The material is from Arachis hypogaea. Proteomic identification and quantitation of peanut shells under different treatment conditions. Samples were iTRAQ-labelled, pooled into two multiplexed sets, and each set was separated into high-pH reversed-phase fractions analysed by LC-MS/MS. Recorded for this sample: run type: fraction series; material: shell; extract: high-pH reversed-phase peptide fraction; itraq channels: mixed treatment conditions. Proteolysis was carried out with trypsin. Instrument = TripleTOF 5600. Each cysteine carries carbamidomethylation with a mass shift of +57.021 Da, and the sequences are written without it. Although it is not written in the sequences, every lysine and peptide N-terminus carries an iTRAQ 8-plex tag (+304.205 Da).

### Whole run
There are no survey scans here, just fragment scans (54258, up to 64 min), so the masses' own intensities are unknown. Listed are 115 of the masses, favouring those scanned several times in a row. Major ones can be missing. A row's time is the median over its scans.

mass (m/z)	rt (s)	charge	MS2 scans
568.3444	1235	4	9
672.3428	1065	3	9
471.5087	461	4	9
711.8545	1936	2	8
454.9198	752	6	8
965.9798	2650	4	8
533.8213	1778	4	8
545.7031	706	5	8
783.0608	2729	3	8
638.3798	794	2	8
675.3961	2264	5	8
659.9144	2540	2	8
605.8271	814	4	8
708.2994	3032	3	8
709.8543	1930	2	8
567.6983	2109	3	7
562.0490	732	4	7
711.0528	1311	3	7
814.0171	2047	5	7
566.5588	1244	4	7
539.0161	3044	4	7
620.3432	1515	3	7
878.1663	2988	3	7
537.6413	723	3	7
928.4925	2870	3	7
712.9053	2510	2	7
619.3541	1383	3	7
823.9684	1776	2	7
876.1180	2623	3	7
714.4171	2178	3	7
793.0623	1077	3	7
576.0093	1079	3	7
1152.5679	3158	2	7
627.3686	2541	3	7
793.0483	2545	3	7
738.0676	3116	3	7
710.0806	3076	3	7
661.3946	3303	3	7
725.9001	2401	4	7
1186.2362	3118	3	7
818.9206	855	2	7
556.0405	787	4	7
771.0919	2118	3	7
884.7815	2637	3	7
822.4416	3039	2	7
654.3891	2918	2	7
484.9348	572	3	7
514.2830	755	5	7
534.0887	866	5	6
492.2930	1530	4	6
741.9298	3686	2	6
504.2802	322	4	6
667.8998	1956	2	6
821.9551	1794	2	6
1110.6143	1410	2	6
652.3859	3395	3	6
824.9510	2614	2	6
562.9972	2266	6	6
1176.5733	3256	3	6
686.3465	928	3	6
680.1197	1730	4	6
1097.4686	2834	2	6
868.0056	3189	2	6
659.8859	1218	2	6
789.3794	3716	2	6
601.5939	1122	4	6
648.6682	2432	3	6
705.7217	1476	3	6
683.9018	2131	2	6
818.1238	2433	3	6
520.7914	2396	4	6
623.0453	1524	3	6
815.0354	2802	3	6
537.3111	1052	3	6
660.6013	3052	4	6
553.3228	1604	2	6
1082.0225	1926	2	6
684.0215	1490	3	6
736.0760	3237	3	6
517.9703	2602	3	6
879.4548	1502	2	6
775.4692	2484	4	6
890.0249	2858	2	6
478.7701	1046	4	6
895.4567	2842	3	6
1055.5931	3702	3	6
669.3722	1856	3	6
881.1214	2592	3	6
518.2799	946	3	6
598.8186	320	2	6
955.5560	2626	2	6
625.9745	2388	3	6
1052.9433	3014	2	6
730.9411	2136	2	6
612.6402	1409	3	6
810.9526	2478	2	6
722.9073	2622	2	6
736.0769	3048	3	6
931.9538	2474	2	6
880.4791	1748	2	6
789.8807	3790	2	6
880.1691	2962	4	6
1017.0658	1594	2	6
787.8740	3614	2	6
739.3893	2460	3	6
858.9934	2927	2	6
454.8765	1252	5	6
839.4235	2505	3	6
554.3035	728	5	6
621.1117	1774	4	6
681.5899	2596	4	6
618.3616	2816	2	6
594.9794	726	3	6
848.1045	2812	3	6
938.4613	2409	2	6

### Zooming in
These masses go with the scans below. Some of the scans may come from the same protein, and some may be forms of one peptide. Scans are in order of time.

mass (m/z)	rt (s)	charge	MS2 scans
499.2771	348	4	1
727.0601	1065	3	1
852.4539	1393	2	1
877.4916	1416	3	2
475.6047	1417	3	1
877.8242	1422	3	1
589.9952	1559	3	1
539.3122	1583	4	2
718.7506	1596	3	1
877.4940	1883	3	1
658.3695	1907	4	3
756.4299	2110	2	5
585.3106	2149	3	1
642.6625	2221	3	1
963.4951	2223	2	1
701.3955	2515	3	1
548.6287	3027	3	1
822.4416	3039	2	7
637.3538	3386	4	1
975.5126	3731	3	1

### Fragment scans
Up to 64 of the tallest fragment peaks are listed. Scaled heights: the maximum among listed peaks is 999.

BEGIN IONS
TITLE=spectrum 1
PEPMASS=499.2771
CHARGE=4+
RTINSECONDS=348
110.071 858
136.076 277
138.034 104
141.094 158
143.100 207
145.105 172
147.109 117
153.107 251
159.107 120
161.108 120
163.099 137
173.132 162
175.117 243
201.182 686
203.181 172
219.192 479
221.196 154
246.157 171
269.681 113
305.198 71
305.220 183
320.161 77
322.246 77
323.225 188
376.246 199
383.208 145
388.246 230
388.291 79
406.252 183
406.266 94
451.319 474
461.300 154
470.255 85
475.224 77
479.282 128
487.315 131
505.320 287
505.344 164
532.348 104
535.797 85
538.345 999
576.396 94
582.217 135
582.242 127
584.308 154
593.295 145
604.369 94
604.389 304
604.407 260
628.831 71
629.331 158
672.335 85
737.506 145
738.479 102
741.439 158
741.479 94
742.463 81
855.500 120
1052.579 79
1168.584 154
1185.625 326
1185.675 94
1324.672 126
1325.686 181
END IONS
Ions assigned:
- 451.32: y1 +K
- 538.35: y2 +S
- 269.68: y2++
- 738.48: y4 +SI
- 406.27: b1 +T
- 505.32: b2 +V
- 604.39: b3 +V
- 855.50: b5 +HN
- 535.80: b7++ +TN
- 1185.63: b8 +D
- 628.83: b9++ +A
- 672.34: b10++ +S
- 487.32: b2-H2O
- 470.26: b6-NH3++
- 1052.58: b7-H2O
- 1168.58: b8-NH3
- 584.31: b8-H2O++
- 1325.69: b10-H2O
- 576.40: a3
- 110.07: immonium H
Assignment: TVVHNTNDASISK 90%
Source protein: Phytochrome (phyB, A0A109NWZ2)

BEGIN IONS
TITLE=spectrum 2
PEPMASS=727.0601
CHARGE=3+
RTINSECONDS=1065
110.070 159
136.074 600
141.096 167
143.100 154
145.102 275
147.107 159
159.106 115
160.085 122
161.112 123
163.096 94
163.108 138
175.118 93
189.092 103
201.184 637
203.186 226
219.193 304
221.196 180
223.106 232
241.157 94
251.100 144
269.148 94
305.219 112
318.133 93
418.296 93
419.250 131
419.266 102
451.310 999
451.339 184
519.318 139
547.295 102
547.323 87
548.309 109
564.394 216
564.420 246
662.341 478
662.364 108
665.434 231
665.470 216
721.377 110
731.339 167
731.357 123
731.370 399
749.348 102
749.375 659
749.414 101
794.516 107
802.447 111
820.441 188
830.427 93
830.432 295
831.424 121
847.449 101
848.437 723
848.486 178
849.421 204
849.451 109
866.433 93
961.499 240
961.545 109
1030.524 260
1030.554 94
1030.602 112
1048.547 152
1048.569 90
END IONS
Ions assigned:
- 451.31: y1 +K
- 564.39: y2 +L
- 665.43: y3 +T
- 419.25: b1 +N
- 547.32: b2 +Q
- 662.34: b3 +D
- 749.38: b4 +S
- 848.44: b5 +V
- 961.50: b6 +I
- 1048.55: b7 +S
- 731.36: b4-H2O
- 830.43: b5-H2O
- 831.42: b5-NH3
- 1030.55: b7-H2O
- 519.32: a2
- 820.44: a5
- 721.38: precursor-NH3+++
- 136.07: immonium Y
Assignment: NQDSVISYSSETLK 99%
Source protein: Trafficking protein particle complex II-specific subunit (Ahy_B06g085635, A0A444YV62)

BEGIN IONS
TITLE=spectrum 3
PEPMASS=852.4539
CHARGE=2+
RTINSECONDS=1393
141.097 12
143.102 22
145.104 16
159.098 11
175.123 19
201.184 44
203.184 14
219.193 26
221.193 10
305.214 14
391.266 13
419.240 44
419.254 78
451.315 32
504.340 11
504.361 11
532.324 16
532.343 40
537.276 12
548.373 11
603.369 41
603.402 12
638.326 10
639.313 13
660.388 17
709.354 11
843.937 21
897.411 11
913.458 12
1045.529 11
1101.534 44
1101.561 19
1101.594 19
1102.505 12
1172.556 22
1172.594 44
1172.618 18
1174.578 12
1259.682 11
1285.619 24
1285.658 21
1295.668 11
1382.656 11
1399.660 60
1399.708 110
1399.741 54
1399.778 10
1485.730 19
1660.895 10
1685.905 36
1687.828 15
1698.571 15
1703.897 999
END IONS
Ions assigned:
- 537.28: y4
- 638.33: y5 +T
- 709.35: y6 +A
- 1101.53: y10
- 1172.56: y11 +A
- 1285.66: y12 +L
- 419.25: b1 +N
- 532.34: b2 +L
- 603.37: b3 +A
- 660.39: b4 +G
- 391.27: a1
- 504.34: a2
- 843.94: precursor-NH3++
- 1703.90: precursor
- 305.21: cleaved tag
Assignment: NLAGFSTATSQFR 99%
Source protein: Nop domain-containing protein (Ahy_B08g089716, A0A444XYP2)

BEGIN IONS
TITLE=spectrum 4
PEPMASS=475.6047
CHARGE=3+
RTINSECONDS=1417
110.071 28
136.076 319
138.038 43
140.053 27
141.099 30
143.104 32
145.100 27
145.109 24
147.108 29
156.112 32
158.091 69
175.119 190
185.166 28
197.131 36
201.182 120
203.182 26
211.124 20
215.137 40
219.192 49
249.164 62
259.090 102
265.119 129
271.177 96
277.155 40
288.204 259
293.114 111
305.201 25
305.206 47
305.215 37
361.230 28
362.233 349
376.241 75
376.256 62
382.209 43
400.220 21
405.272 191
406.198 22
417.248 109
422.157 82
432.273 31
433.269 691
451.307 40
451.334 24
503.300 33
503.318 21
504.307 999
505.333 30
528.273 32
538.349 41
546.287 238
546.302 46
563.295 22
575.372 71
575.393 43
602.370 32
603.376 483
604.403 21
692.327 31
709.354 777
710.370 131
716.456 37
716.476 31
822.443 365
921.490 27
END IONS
Ions assigned:
- 175.12: y1 +R
- 288.20: y2 +I
- 417.25: y3 +E
- 546.29: y4 +E
- 709.35: y5 +Y
- 822.44: y6 +I
- 921.49: y7 +V
- 362.23: b1 +G
- 433.27: b2 +A
- 504.31: b3 +A
- 603.38: b4 +V
- 716.46: b5 +I
- 158.09: y1-NH3
- 271.18: y2-NH3
- 400.22: y3-NH3
- 528.27: y4-H2O
- 692.33: y5-NH3
- 405.27: a2
- 259.09: internal EE
- 265.12: internal YE-CO
- 277.16: internal IY
- 293.11: internal YE
- 406.20: internal IYE
- 422.16: internal YEE
- 136.08: immonium Y
- 305.22: cleaved tag
Assignment: GAAVIYEEIR 99%
Source protein: ATP-dependent 6-phosphofructokinase (PFK, A0A445BU22)

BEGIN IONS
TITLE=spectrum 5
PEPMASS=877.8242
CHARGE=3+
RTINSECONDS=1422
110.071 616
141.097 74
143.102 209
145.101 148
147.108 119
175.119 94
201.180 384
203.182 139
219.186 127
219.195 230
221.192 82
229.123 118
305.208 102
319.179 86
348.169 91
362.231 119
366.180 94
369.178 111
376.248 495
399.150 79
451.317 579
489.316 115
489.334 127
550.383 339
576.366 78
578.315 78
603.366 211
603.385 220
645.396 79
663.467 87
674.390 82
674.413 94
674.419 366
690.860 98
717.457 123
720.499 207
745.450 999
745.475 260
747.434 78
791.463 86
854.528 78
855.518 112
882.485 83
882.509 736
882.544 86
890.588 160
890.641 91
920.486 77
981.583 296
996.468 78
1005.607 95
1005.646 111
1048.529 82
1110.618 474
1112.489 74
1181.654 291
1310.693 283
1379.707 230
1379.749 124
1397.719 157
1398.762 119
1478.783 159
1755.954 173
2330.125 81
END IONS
Ions assigned:
- 451.32: y1 +K
- 550.38: y2 +V
- 663.47: y3 +I
- 720.50: y4 +G
- 890.59: y6 +GI
- 1005.61: y7 +N[Deamidated]
- 376.25: b1 +A
- 489.33: b2 +I
- 603.39: b3 +N
- 674.41: b4 +A
- 745.45: b5 +A
- 882.51: b6 +H
- 981.58: b7 +V
- 1110.62: b8 +E
- 1181.65: b9 +A
- 1310.69: b10 +E
- 1397.72: b11 +S
- 1379.71: b11-H2O
- 690.86: b11-NH3++
- 1478.78: b12-H2O
- 717.46: a5
- 110.07: immonium H
Assignment: AINAAHVEAESVEN[Deamidated]GIGIVK as its M+1 isotope 90%
Source protein: ATP-dependent 6-phosphofructokinase (PFK, A0A445BU22)

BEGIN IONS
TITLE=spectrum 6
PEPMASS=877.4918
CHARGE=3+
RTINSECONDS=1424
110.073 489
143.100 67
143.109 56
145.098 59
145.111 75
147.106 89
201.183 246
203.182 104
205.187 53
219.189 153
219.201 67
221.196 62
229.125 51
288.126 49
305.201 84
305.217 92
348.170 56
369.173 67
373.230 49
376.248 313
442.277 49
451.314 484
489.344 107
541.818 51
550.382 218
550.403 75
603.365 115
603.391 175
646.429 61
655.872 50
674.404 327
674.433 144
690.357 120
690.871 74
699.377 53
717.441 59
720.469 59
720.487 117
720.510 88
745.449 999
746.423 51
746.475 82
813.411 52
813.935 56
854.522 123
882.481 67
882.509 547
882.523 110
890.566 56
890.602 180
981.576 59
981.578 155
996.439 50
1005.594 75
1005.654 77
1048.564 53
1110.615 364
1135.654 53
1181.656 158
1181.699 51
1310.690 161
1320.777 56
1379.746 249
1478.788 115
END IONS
Ions assigned:
- 451.31: y1 +K
- 550.38: y2 +V
- 720.49: y4 +GI
- 890.60: y6 +GI
- 1320.78: y10
- 376.25: b1 +A
- 489.34: b2 +I
- 603.37: b3 +N
- 674.40: b4 +A
- 745.45: b5 +A
- 882.51: b6 +H
- 981.58: b7 +V
- 1110.62: b8 +E
- 1181.66: b9 +A
- 1310.69: b10 +E
- 699.38: b11++ +S
- 813.41: b13++ +VE
- 646.43: y3-NH3
- 1379.75: b11-H2O
- 690.36: b11-H2O++
- 1478.79: b12-H2O
- 110.07: immonium H
Assignment: AINAAHVEAESVEN[Deamidated]GIGIVK 95%
Source protein: ATP-dependent 6-phosphofructokinase (PFK, A0A445BU22)

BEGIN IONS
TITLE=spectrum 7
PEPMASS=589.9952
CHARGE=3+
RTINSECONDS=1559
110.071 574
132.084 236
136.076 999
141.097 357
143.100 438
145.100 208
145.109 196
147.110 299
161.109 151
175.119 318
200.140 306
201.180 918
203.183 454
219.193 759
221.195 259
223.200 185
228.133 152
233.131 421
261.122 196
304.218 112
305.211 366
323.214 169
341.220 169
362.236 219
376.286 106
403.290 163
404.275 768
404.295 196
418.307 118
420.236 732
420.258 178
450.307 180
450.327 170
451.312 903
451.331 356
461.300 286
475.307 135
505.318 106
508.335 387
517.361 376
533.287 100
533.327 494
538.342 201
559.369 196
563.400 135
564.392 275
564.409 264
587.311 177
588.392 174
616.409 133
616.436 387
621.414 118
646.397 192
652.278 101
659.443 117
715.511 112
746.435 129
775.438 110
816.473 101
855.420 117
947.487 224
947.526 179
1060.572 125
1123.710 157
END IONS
Ions assigned:
- 451.31: y1 +K
- 420.24: b1 +D
- 533.33: b2 +L
- 947.53: b5 +WDL
- 305.21: cleaved tag
Assignment: DLWDLPDGTK 90%
Source protein: Uncharacterized protein (Ahy_B10g100351, A0A444WWG5)

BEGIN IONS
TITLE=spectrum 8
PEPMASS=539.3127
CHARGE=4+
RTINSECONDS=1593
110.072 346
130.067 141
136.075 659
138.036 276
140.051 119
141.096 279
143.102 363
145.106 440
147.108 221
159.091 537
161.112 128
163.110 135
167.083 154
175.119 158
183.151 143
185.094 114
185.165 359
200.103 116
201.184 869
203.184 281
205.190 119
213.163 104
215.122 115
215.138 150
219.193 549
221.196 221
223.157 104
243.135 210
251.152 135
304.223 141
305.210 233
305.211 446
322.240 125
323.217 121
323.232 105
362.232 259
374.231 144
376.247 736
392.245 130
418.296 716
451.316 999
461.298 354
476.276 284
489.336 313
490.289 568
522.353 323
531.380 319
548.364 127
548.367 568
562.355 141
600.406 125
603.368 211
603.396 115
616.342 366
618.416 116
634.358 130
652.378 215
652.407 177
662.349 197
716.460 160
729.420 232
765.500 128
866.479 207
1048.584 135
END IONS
Ions assigned:
- 451.32: y1 +K
- 548.37: y2 +P
- 418.30: b1 +L
- 531.38: b2 +L
- 618.42: b3 +S
- 1048.58: b7
- 600.41: b3-H2O
- 305.21: cleaved tag
Assignment: LLSSTNQPSFINPK 90%
Source protein: ATP-dependent 6-phosphofructokinase (PFK, A0A445BU22)

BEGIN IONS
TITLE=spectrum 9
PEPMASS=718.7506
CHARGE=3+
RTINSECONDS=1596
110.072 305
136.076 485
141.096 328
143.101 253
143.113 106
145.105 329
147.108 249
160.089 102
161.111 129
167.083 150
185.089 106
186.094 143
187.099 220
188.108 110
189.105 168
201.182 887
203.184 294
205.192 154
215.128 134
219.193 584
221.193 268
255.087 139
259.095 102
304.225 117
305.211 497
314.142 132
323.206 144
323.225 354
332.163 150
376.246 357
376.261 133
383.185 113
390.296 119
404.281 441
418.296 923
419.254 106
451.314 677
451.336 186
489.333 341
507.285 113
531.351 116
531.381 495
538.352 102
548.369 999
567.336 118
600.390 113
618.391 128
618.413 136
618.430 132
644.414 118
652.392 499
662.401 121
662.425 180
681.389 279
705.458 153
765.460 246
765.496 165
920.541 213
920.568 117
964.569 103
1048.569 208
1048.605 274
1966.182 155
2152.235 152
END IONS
The same neutral mass as scan 8, at another charge and at about the same time. The peaks in common include scan 8's b1, b2, b3, b7, y1 and y2.
Ions assigned:
- 451.31: y1 +K
- 548.37: y2 +P
- 662.43: y3 +N
- 418.30: b1 +L
- 531.38: b2 +L
- 618.41: b3 +S
- 705.46: b4 +S
- 920.54: b6 +TN
- 1048.61: b7 +Q
- 531.35: y2-NH3
- 600.39: b3-H2O
- 390.30: a1
- 332.16: internal PSF
- 305.21: cleaved tag
Assignment: LLSSTNQPSFINPK 99%
Source protein: ATP-dependent 6-phosphofructokinase (PFK, A0A445BU22)

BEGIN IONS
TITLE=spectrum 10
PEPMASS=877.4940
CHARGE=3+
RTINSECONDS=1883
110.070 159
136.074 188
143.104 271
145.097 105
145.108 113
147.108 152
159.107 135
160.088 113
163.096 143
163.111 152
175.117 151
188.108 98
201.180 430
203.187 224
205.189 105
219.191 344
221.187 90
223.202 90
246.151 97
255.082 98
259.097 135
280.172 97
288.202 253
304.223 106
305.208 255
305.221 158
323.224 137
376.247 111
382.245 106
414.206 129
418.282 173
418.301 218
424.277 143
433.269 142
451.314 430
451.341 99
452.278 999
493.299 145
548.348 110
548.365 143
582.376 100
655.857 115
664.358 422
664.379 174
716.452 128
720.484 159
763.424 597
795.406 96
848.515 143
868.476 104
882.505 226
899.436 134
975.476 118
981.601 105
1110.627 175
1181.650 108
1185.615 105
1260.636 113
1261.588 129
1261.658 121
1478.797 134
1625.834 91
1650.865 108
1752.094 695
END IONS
Same precursor as scan 6, but 8 min later. The peaks in common include that scan's b1, b6, b9, y1 and y4.
Ions assigned:
- 451.31: y1 +K
- 720.48: y4 +GIV
- 376.25: b1 +A
- 882.51: b6
- 1181.65: b9 +VEA
- 655.86: b10++ +E
- 1625.83: b13 +SVE
- 899.44: b15++ +N[Deamidated]G
- 110.07: immonium H
- 305.21: cleaved tag
Assignment: AINAAHVEAESVEN[Deamidated]GIGIVK 60%; alternatively AINAAHVEAESVENGIGIVK as its M+1 isotope 15%
Deamidation and a 13C precursor both add about 1 Da.
Source protein: ATP-dependent 6-phosphofructokinase (PFK, A0A445BU22), if the peptide is right

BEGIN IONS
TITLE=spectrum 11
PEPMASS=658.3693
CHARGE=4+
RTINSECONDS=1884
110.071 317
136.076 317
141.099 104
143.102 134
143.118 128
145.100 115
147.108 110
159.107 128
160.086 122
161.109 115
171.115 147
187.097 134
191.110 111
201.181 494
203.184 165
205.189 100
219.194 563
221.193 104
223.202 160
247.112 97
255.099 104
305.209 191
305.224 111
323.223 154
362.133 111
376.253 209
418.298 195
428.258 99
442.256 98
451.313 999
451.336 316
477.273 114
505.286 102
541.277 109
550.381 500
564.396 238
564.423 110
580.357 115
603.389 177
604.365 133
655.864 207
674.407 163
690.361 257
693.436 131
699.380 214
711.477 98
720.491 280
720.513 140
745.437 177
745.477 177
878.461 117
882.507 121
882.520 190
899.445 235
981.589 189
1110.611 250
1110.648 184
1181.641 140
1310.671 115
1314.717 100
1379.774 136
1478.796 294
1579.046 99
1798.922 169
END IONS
The same neutral mass as scan 6, at another charge, but 8 min later. Shared peaks include that scan's b7, b8, b9, b10, b11++, y1, y2 and y4.
Ions assigned:
- 451.31: y1 +K
- 550.38: y2 +V
- 720.49: y4 +GI
- 376.25: b1 +A
- 674.41: b4 +INA
- 745.44: b5 +A
- 882.51: b6 +H
- 981.59: b7 +V
- 1110.61: b8 +E
- 1181.64: b9 +A
- 1310.67: b10 +E
- 655.86: b10++
- 699.38: b11++ +S
- 899.45: b15++
- 690.36: b11-H2O++
- 1478.80: b12-H2O
- 110.07: immonium H
- 305.21: cleaved tag
Assignment: AINAAHVEAESVEN[Deamidated]GIGIVK 90%
Source protein: ATP-dependent 6-phosphofructokinase (PFK, A0A445BU22)

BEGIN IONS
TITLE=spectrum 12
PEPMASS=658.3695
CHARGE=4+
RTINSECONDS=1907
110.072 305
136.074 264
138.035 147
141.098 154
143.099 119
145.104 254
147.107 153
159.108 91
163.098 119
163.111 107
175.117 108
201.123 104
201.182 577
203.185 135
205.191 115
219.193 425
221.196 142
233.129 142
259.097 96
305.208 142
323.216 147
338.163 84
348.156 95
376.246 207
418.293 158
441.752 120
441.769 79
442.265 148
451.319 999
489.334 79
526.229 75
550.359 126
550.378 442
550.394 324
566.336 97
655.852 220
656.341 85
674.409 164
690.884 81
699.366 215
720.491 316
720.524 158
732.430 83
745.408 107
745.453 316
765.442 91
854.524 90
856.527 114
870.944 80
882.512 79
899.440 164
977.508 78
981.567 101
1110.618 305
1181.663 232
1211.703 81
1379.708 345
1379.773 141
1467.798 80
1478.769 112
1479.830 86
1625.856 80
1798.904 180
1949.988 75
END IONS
Same precursor as scan 11 and at about the same time. Recurring here: that scan's b8, b9, b10++, b11++, b15++, y1, y2 and y4.
Ions assigned:
- 451.32: y1 +K
- 550.39: y2 +V
- 720.49: y4 +GI
- 376.25: b1 +A
- 489.33: b2 +I
- 674.41: b4 +NA
- 745.45: b5 +A
- 882.51: b6 +H
- 441.75: b6++
- 981.57: b7 +V
- 1110.62: b8 +E
- 1181.66: b9 +A
- 655.85: b10++ +E
- 699.37: b11++ +S
- 1625.86: b13 +VE
- 870.94: b14++ +N[Deamidated]
- 899.44: b15++ +G
- 1379.71: b11-H2O
- 1478.77: b12-H2O
- 1949.99: b17-H2O
- 110.07: immonium H
Assignment: AINAAHVEAESVEN[Deamidated]GIGIVK 95%
Source protein: ATP-dependent 6-phosphofructokinase (PFK, A0A445BU22)

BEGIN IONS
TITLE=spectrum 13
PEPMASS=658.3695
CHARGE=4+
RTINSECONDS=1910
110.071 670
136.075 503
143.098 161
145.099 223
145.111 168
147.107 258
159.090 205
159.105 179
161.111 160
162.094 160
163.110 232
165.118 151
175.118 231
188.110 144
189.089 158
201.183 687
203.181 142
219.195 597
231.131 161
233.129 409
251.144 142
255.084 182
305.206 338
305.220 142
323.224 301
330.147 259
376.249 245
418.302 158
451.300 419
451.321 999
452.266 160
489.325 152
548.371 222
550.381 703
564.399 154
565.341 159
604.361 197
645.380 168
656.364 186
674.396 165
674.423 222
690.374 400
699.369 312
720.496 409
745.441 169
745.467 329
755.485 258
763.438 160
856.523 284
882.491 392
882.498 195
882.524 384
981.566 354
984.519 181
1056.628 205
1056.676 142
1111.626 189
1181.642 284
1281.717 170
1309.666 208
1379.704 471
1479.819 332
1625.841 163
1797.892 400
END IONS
The same precursor as scan 12 and at about the same time. Shared peaks include that scan's b6, b7, b9, b11++, b13, y1, y2 and y4.
Ions assigned:
- 451.32: y1 +K
- 550.38: y2 +V
- 720.50: y4 +GI
- 376.25: b1 +A
- 489.33: b2 +I
- 674.42: b4 +NA
- 745.44: b5 +A
- 882.50: b6 +H
- 981.57: b7 +V
- 1181.64: b9 +EA
- 699.37: b11++ +ES
- 1625.84: b13 +VE
- 1797.89: b15 +N[Deamidated]G
- 984.52: b17++ +IG
- 1379.70: b11-H2O
- 690.37: b11-H2O++
- 110.07: immonium H
Assignment: AINAAHVEAESVEN[Deamidated]GIGIVK 85%; alternatively AINAAHVEAESVENGIGIVK as its M+1 isotope 5%
Deamidation and a 13C precursor both add about 1 Da.
Source protein: ATP-dependent 6-phosphofructokinase (PFK, A0A445BU22)

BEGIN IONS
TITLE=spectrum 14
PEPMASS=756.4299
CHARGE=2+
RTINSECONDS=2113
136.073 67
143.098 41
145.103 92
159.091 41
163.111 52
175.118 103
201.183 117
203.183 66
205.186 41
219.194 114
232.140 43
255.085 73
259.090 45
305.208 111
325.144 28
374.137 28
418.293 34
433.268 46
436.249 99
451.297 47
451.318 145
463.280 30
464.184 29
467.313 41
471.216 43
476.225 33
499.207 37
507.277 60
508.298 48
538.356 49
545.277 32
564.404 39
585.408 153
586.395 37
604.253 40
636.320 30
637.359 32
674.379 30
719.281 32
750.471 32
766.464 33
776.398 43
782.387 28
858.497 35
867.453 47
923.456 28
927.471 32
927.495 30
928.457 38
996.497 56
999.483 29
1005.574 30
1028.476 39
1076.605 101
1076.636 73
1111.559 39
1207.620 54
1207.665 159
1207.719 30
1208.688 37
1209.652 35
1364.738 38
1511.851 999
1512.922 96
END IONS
Ions assigned:
- 175.12: y1 +R
- 585.41: y5
- 858.50: y8 +TGD
- 1005.57: y9 +F
- 1076.61: y10 +A
- 436.25: b1 +M
- 927.47: b6
- 1111.56: b8 +AL
- 1511.85: precursor
- 305.21: cleaved tag
Assignment: MAFTGDALLIR 90%
Source protein: persulfide dioxygenase (Ahy_A07g037014, A0A445CHM7)

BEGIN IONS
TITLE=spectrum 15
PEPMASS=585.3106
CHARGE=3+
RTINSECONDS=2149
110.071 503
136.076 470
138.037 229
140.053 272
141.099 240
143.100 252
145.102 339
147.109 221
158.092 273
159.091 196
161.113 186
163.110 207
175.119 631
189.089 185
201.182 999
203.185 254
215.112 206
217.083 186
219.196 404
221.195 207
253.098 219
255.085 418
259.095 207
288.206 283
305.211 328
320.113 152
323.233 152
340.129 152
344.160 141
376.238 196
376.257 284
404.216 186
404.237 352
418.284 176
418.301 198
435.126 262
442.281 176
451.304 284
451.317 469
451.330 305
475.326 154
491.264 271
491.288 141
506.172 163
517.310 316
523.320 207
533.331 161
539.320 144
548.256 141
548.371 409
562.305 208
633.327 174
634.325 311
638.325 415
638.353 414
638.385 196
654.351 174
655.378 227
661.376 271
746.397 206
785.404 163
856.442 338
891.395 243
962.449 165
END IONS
Ions assigned:
- 175.12: y1 +R
- 517.31: y5
- 856.44: y8 +SDH
- 376.26: b1 +A
- 523.32: b2 +F
- 638.35: b3 +D
- 785.40: b4 +F
- 158.09: y1-NH3
- 110.07: immonium H
- 305.21: cleaved tag
Assignment: AFDFISDHIASAR 99%
Source protein: VHS domain-containing protein (DS421_19g639300, A0A6B9V3C6)

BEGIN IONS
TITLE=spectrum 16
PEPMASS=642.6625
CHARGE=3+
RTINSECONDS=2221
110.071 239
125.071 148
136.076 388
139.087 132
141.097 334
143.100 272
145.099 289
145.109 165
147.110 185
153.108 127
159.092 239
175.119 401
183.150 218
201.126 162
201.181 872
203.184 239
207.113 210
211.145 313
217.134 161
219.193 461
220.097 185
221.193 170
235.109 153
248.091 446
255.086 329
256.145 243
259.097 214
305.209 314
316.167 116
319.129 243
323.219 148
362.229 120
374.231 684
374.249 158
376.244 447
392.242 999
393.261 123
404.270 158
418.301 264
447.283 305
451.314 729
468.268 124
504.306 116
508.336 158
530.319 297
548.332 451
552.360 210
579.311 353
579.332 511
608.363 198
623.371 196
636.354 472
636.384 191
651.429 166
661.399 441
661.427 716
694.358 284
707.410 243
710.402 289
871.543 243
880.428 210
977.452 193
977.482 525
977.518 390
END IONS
Ions assigned:
- 175.12: y1 +R
- 579.33: y5
- 694.36: y6 +D
- 880.43: y7 +W
- 977.48: y8 +P
- 392.24: b1 +S
- 636.35: b3 +PF
- 707.41: b4 +A
- 608.36: a3
- 316.17: internal PFA
- 159.09: immonium W
Assignment: SPFANQPWDSGFIR 99%
Source protein: Trafficking protein particle complex II-specific subunit (Ahy_B06g085635, A0A444YV62)

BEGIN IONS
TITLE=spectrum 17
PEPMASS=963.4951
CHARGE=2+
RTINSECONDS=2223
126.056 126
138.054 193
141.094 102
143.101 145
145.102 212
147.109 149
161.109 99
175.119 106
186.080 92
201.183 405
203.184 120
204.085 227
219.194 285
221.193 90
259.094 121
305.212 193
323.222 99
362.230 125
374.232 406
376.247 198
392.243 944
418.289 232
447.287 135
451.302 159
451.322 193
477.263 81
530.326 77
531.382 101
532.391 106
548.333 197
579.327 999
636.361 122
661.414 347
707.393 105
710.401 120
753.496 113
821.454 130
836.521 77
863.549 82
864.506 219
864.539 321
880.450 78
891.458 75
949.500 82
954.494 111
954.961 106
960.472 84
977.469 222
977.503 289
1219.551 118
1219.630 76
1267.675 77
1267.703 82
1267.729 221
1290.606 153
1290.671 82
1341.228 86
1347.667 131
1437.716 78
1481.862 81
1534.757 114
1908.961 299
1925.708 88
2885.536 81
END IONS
Same neutral mass as scan 16, in a different charge state and at about the same time. Recurring here: scan 16's b1, b3, b4, y1, y5 and y8.
Ions assigned:
- 175.12: y1 +R
- 579.33: y5
- 977.47: y8 +PWD
- 1290.61: y11 +ANQ
- 1437.72: y12 +F
- 1534.76: y13 +P
- 392.24: b1 +S
- 636.36: b3 +PF
- 707.39: b4 +A
- 821.45: b5 +N
- 949.50: b6 +Q
- 1347.67: b9 +PWD
- 960.47: y8-NH3
- 954.49: precursor-H2O++
- 305.21: cleaved tag
Assignment: SPFANQPWDSGFIR 99%
Source protein: Trafficking protein particle complex II-specific subunit (Ahy_B06g085635, A0A444YV62)

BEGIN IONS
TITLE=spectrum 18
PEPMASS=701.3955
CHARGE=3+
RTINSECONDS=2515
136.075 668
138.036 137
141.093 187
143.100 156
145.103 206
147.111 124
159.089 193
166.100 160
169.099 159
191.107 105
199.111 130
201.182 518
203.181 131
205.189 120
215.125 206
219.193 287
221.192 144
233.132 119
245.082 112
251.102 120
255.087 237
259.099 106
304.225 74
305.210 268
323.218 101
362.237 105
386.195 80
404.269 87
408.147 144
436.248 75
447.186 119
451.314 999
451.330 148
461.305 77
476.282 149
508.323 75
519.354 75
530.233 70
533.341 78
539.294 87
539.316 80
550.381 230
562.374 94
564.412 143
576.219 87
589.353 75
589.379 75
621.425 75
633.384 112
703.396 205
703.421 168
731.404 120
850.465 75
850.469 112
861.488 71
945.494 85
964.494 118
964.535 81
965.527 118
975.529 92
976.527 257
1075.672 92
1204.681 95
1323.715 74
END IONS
Ions assigned:
- 451.31: y1 +K
- 550.38: y2 +V
- 621.43: y3 +A
- 362.24: b1 +G
- 476.28: b2 +N
- 589.35: b3 +L
- 703.40: b4 +N
- 850.47: b5 +F
- 964.49: b6 +N
- 305.21: cleaved tag
Assignment: GNLNFNIADAFAVK 99%
Source protein: non-specific serine/threonine protein kinase (Ahy_B09g099165, A0A444XT22)

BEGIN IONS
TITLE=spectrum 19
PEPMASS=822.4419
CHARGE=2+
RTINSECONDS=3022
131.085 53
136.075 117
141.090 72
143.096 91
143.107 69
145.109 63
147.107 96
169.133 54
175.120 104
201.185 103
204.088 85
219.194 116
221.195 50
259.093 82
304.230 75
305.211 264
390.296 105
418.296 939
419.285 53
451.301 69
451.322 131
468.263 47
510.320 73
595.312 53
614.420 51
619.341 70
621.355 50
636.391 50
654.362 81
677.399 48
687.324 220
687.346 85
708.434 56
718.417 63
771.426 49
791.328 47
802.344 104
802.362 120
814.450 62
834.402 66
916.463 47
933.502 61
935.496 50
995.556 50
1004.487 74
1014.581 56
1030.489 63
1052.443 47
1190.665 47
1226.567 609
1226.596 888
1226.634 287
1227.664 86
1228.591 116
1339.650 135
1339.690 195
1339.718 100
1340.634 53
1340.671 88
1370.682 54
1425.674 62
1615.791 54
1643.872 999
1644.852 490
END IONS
Ions assigned:
- 175.12: y1 +R
- 687.32: y5
- 802.36: y6 +D
- 1226.60: y10
- 418.30: b1 +L
- 614.42: b3 +PV
- 390.30: a1
- 1643.87: precursor
- 305.21: cleaved tag
Assignment: LPVLDDSFFMR 99%
Source protein: Trafficking protein particle complex II-specific subunit (Ahy_B06g085635, A0A444YV62)

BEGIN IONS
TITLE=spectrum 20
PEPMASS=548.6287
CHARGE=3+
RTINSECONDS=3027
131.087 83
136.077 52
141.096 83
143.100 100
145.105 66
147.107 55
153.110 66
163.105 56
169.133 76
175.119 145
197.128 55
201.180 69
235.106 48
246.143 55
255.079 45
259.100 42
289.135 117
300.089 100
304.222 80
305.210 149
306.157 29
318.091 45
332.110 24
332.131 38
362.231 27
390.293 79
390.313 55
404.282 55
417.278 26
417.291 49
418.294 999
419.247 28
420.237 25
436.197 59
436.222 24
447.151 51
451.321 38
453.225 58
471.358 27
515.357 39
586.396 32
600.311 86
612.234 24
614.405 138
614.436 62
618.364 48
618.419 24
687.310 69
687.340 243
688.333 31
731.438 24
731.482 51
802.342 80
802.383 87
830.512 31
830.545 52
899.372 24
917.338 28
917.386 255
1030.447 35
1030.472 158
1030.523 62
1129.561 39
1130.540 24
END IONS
The same neutral mass as scan 19, at another charge and at about the same time. The peaks in common include that scan's b1, y1 and y5.
Ions assigned:
- 175.12: y1 +R
- 306.16: y2 +M
- 453.23: y3 +F
- 687.34: y5 +SF
- 802.34: y6 +D
- 917.39: y7 +D
- 1030.47: y8 +L
- 418.29: b1 +L
- 515.36: b2 +P
- 289.14: y2-NH3
- 436.20: y3-NH3
- 899.37: y7-H2O
- 169.13: internal PV-CO
- 197.13: internal PV
- 235.11: internal SF
- 318.09: internal DDS
- 305.21: cleaved tag
Assignment: LPVLDDSFFMR 99%
Source protein: Trafficking protein particle complex II-specific subunit (Ahy_B06g085635, A0A444YV62)

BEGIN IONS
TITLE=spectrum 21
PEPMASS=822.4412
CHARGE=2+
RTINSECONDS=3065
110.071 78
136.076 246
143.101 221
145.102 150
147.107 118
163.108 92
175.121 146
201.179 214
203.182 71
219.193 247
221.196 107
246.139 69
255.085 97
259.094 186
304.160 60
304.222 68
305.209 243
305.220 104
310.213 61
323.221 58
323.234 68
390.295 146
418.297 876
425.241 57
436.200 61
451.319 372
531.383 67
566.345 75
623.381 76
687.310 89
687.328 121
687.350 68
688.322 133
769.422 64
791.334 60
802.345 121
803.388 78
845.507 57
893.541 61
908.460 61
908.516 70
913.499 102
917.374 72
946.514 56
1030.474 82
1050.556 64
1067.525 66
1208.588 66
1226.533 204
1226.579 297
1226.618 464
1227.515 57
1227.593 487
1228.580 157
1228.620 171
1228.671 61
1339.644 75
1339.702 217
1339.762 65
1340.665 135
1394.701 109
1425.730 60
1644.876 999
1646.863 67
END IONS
Same precursor as scan 19. Shared peaks include that scan's b1, y1, y5, y6 and y10.
Ions assigned:
- 175.12: y1 +R
- 687.33: y5
- 802.35: y6 +D
- 917.37: y7 +D
- 1030.47: y8 +L
- 1226.58: y10 +PV
- 418.30: b1 +L
- 436.20: y3-NH3
- 1208.59: y10-H2O
- 390.30: a1
- 310.21: internal PVL
- 425.24: internal PVLD
Assignment: LPVLDDSFFMR 99%
Source protein: Trafficking protein particle complex II-specific subunit (Ahy_B06g085635, A0A444YV62)

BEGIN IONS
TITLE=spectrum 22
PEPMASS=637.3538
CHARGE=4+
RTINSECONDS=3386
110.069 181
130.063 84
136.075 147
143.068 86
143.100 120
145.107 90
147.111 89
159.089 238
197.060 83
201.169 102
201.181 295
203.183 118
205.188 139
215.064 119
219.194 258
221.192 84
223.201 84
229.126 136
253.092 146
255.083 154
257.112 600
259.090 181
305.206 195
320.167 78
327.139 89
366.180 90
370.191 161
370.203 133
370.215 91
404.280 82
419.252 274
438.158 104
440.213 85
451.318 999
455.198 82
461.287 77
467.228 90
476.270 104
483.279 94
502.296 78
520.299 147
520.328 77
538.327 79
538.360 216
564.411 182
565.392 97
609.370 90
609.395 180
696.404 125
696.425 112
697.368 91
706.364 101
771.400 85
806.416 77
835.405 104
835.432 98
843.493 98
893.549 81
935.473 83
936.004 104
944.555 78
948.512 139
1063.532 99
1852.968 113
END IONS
Ions assigned: none made
Assignment: unassigned

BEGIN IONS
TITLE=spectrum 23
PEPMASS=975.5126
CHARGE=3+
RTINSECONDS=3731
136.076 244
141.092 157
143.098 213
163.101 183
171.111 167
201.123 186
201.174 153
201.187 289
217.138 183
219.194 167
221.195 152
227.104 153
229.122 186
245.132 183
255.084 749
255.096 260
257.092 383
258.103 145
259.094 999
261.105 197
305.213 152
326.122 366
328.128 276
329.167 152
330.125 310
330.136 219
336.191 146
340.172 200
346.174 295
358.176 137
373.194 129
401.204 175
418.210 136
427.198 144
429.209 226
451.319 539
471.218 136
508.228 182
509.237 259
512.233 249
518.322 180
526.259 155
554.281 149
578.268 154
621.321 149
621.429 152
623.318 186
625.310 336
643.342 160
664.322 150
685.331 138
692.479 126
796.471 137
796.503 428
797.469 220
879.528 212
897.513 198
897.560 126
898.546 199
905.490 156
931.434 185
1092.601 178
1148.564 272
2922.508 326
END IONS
Ions assigned: none made
Assignment: no confident match

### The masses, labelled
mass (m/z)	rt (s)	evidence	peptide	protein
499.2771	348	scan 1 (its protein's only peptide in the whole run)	TVVHNTNDASISK	phyB (rests on one peptide)
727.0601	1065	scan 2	NQDSVISYSSETLK	Trafficking protein particle complex II-specific subunit (A0A444YV62)
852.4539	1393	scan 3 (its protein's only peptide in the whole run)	NLAGFSTATSQFR	Nop domain-containing protein (A0A444XYP2) (rests on one peptide)
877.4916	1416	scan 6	AINAAHVEAESVEN[Deamidated]GIGIVK	PFK
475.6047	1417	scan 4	GAAVIYEEIR	PFK
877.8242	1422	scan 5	AINAAHVEAESVEN[Deamidated]GIGIVK as its M+1 isotope	PFK
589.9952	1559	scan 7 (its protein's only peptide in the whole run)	DLWDLPDGTK	Uncharacterized protein (A0A444WWG5) (rests on one peptide)
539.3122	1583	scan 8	LLSSTNQPSFINPK	PFK
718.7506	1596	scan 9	LLSSTNQPSFINPK	PFK
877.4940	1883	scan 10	AINAAHVEAESVEN[Deamidated]GIGIVK (uncertain)	PFK, if the peptide is right
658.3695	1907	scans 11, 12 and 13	AINAAHVEAESVEN[Deamidated]GIGIVK	PFK
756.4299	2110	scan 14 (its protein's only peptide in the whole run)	MAFTGDALLIR	persulfide dioxygenase (A0A445CHM7) (rests on one peptide)
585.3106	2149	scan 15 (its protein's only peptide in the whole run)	AFDFISDHIASAR	VHS domain-containing protein (A0A6B9V3C6) (rests on one peptide)
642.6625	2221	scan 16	SPFANQPWDSGFIR	Trafficking protein particle complex II-specific subunit (A0A444YV62)
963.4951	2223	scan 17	SPFANQPWDSGFIR	Trafficking protein particle complex II-specific subunit (A0A444YV62)
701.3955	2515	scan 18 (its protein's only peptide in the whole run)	GNLNFNIADAFAVK	non-specific serine/threonine protein kinase (A0A444XT22) (rests on one peptide)
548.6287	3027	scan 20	LPVLDDSFFMR	Trafficking protein particle complex II-specific subunit (A0A444YV62)
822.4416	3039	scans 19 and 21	LPVLDDSFFMR	Trafficking protein particle complex II-specific subunit (A0A444YV62)
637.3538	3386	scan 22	not assigned	-
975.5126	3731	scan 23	not assigned	-

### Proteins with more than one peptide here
- Scans 2, 16, 17, 19, 20 and 21: 3 peptides of Trafficking protein particle complex II-specific subunit (Ahy_B06g085635, A0A444YV62). These scans cover residues 56-69, 738-751 and 959-969 of its 1191 residues.
- Scans 4, 5, 6, 8, 9, 11, 12 and 13: 3 peptides of ATP-dependent 6-phosphofructokinase (PFK, A0A445BU22). These scans cover residues 194-203, 241-260 and 443-456 of its 514 residues. Scan 10 may belong here too.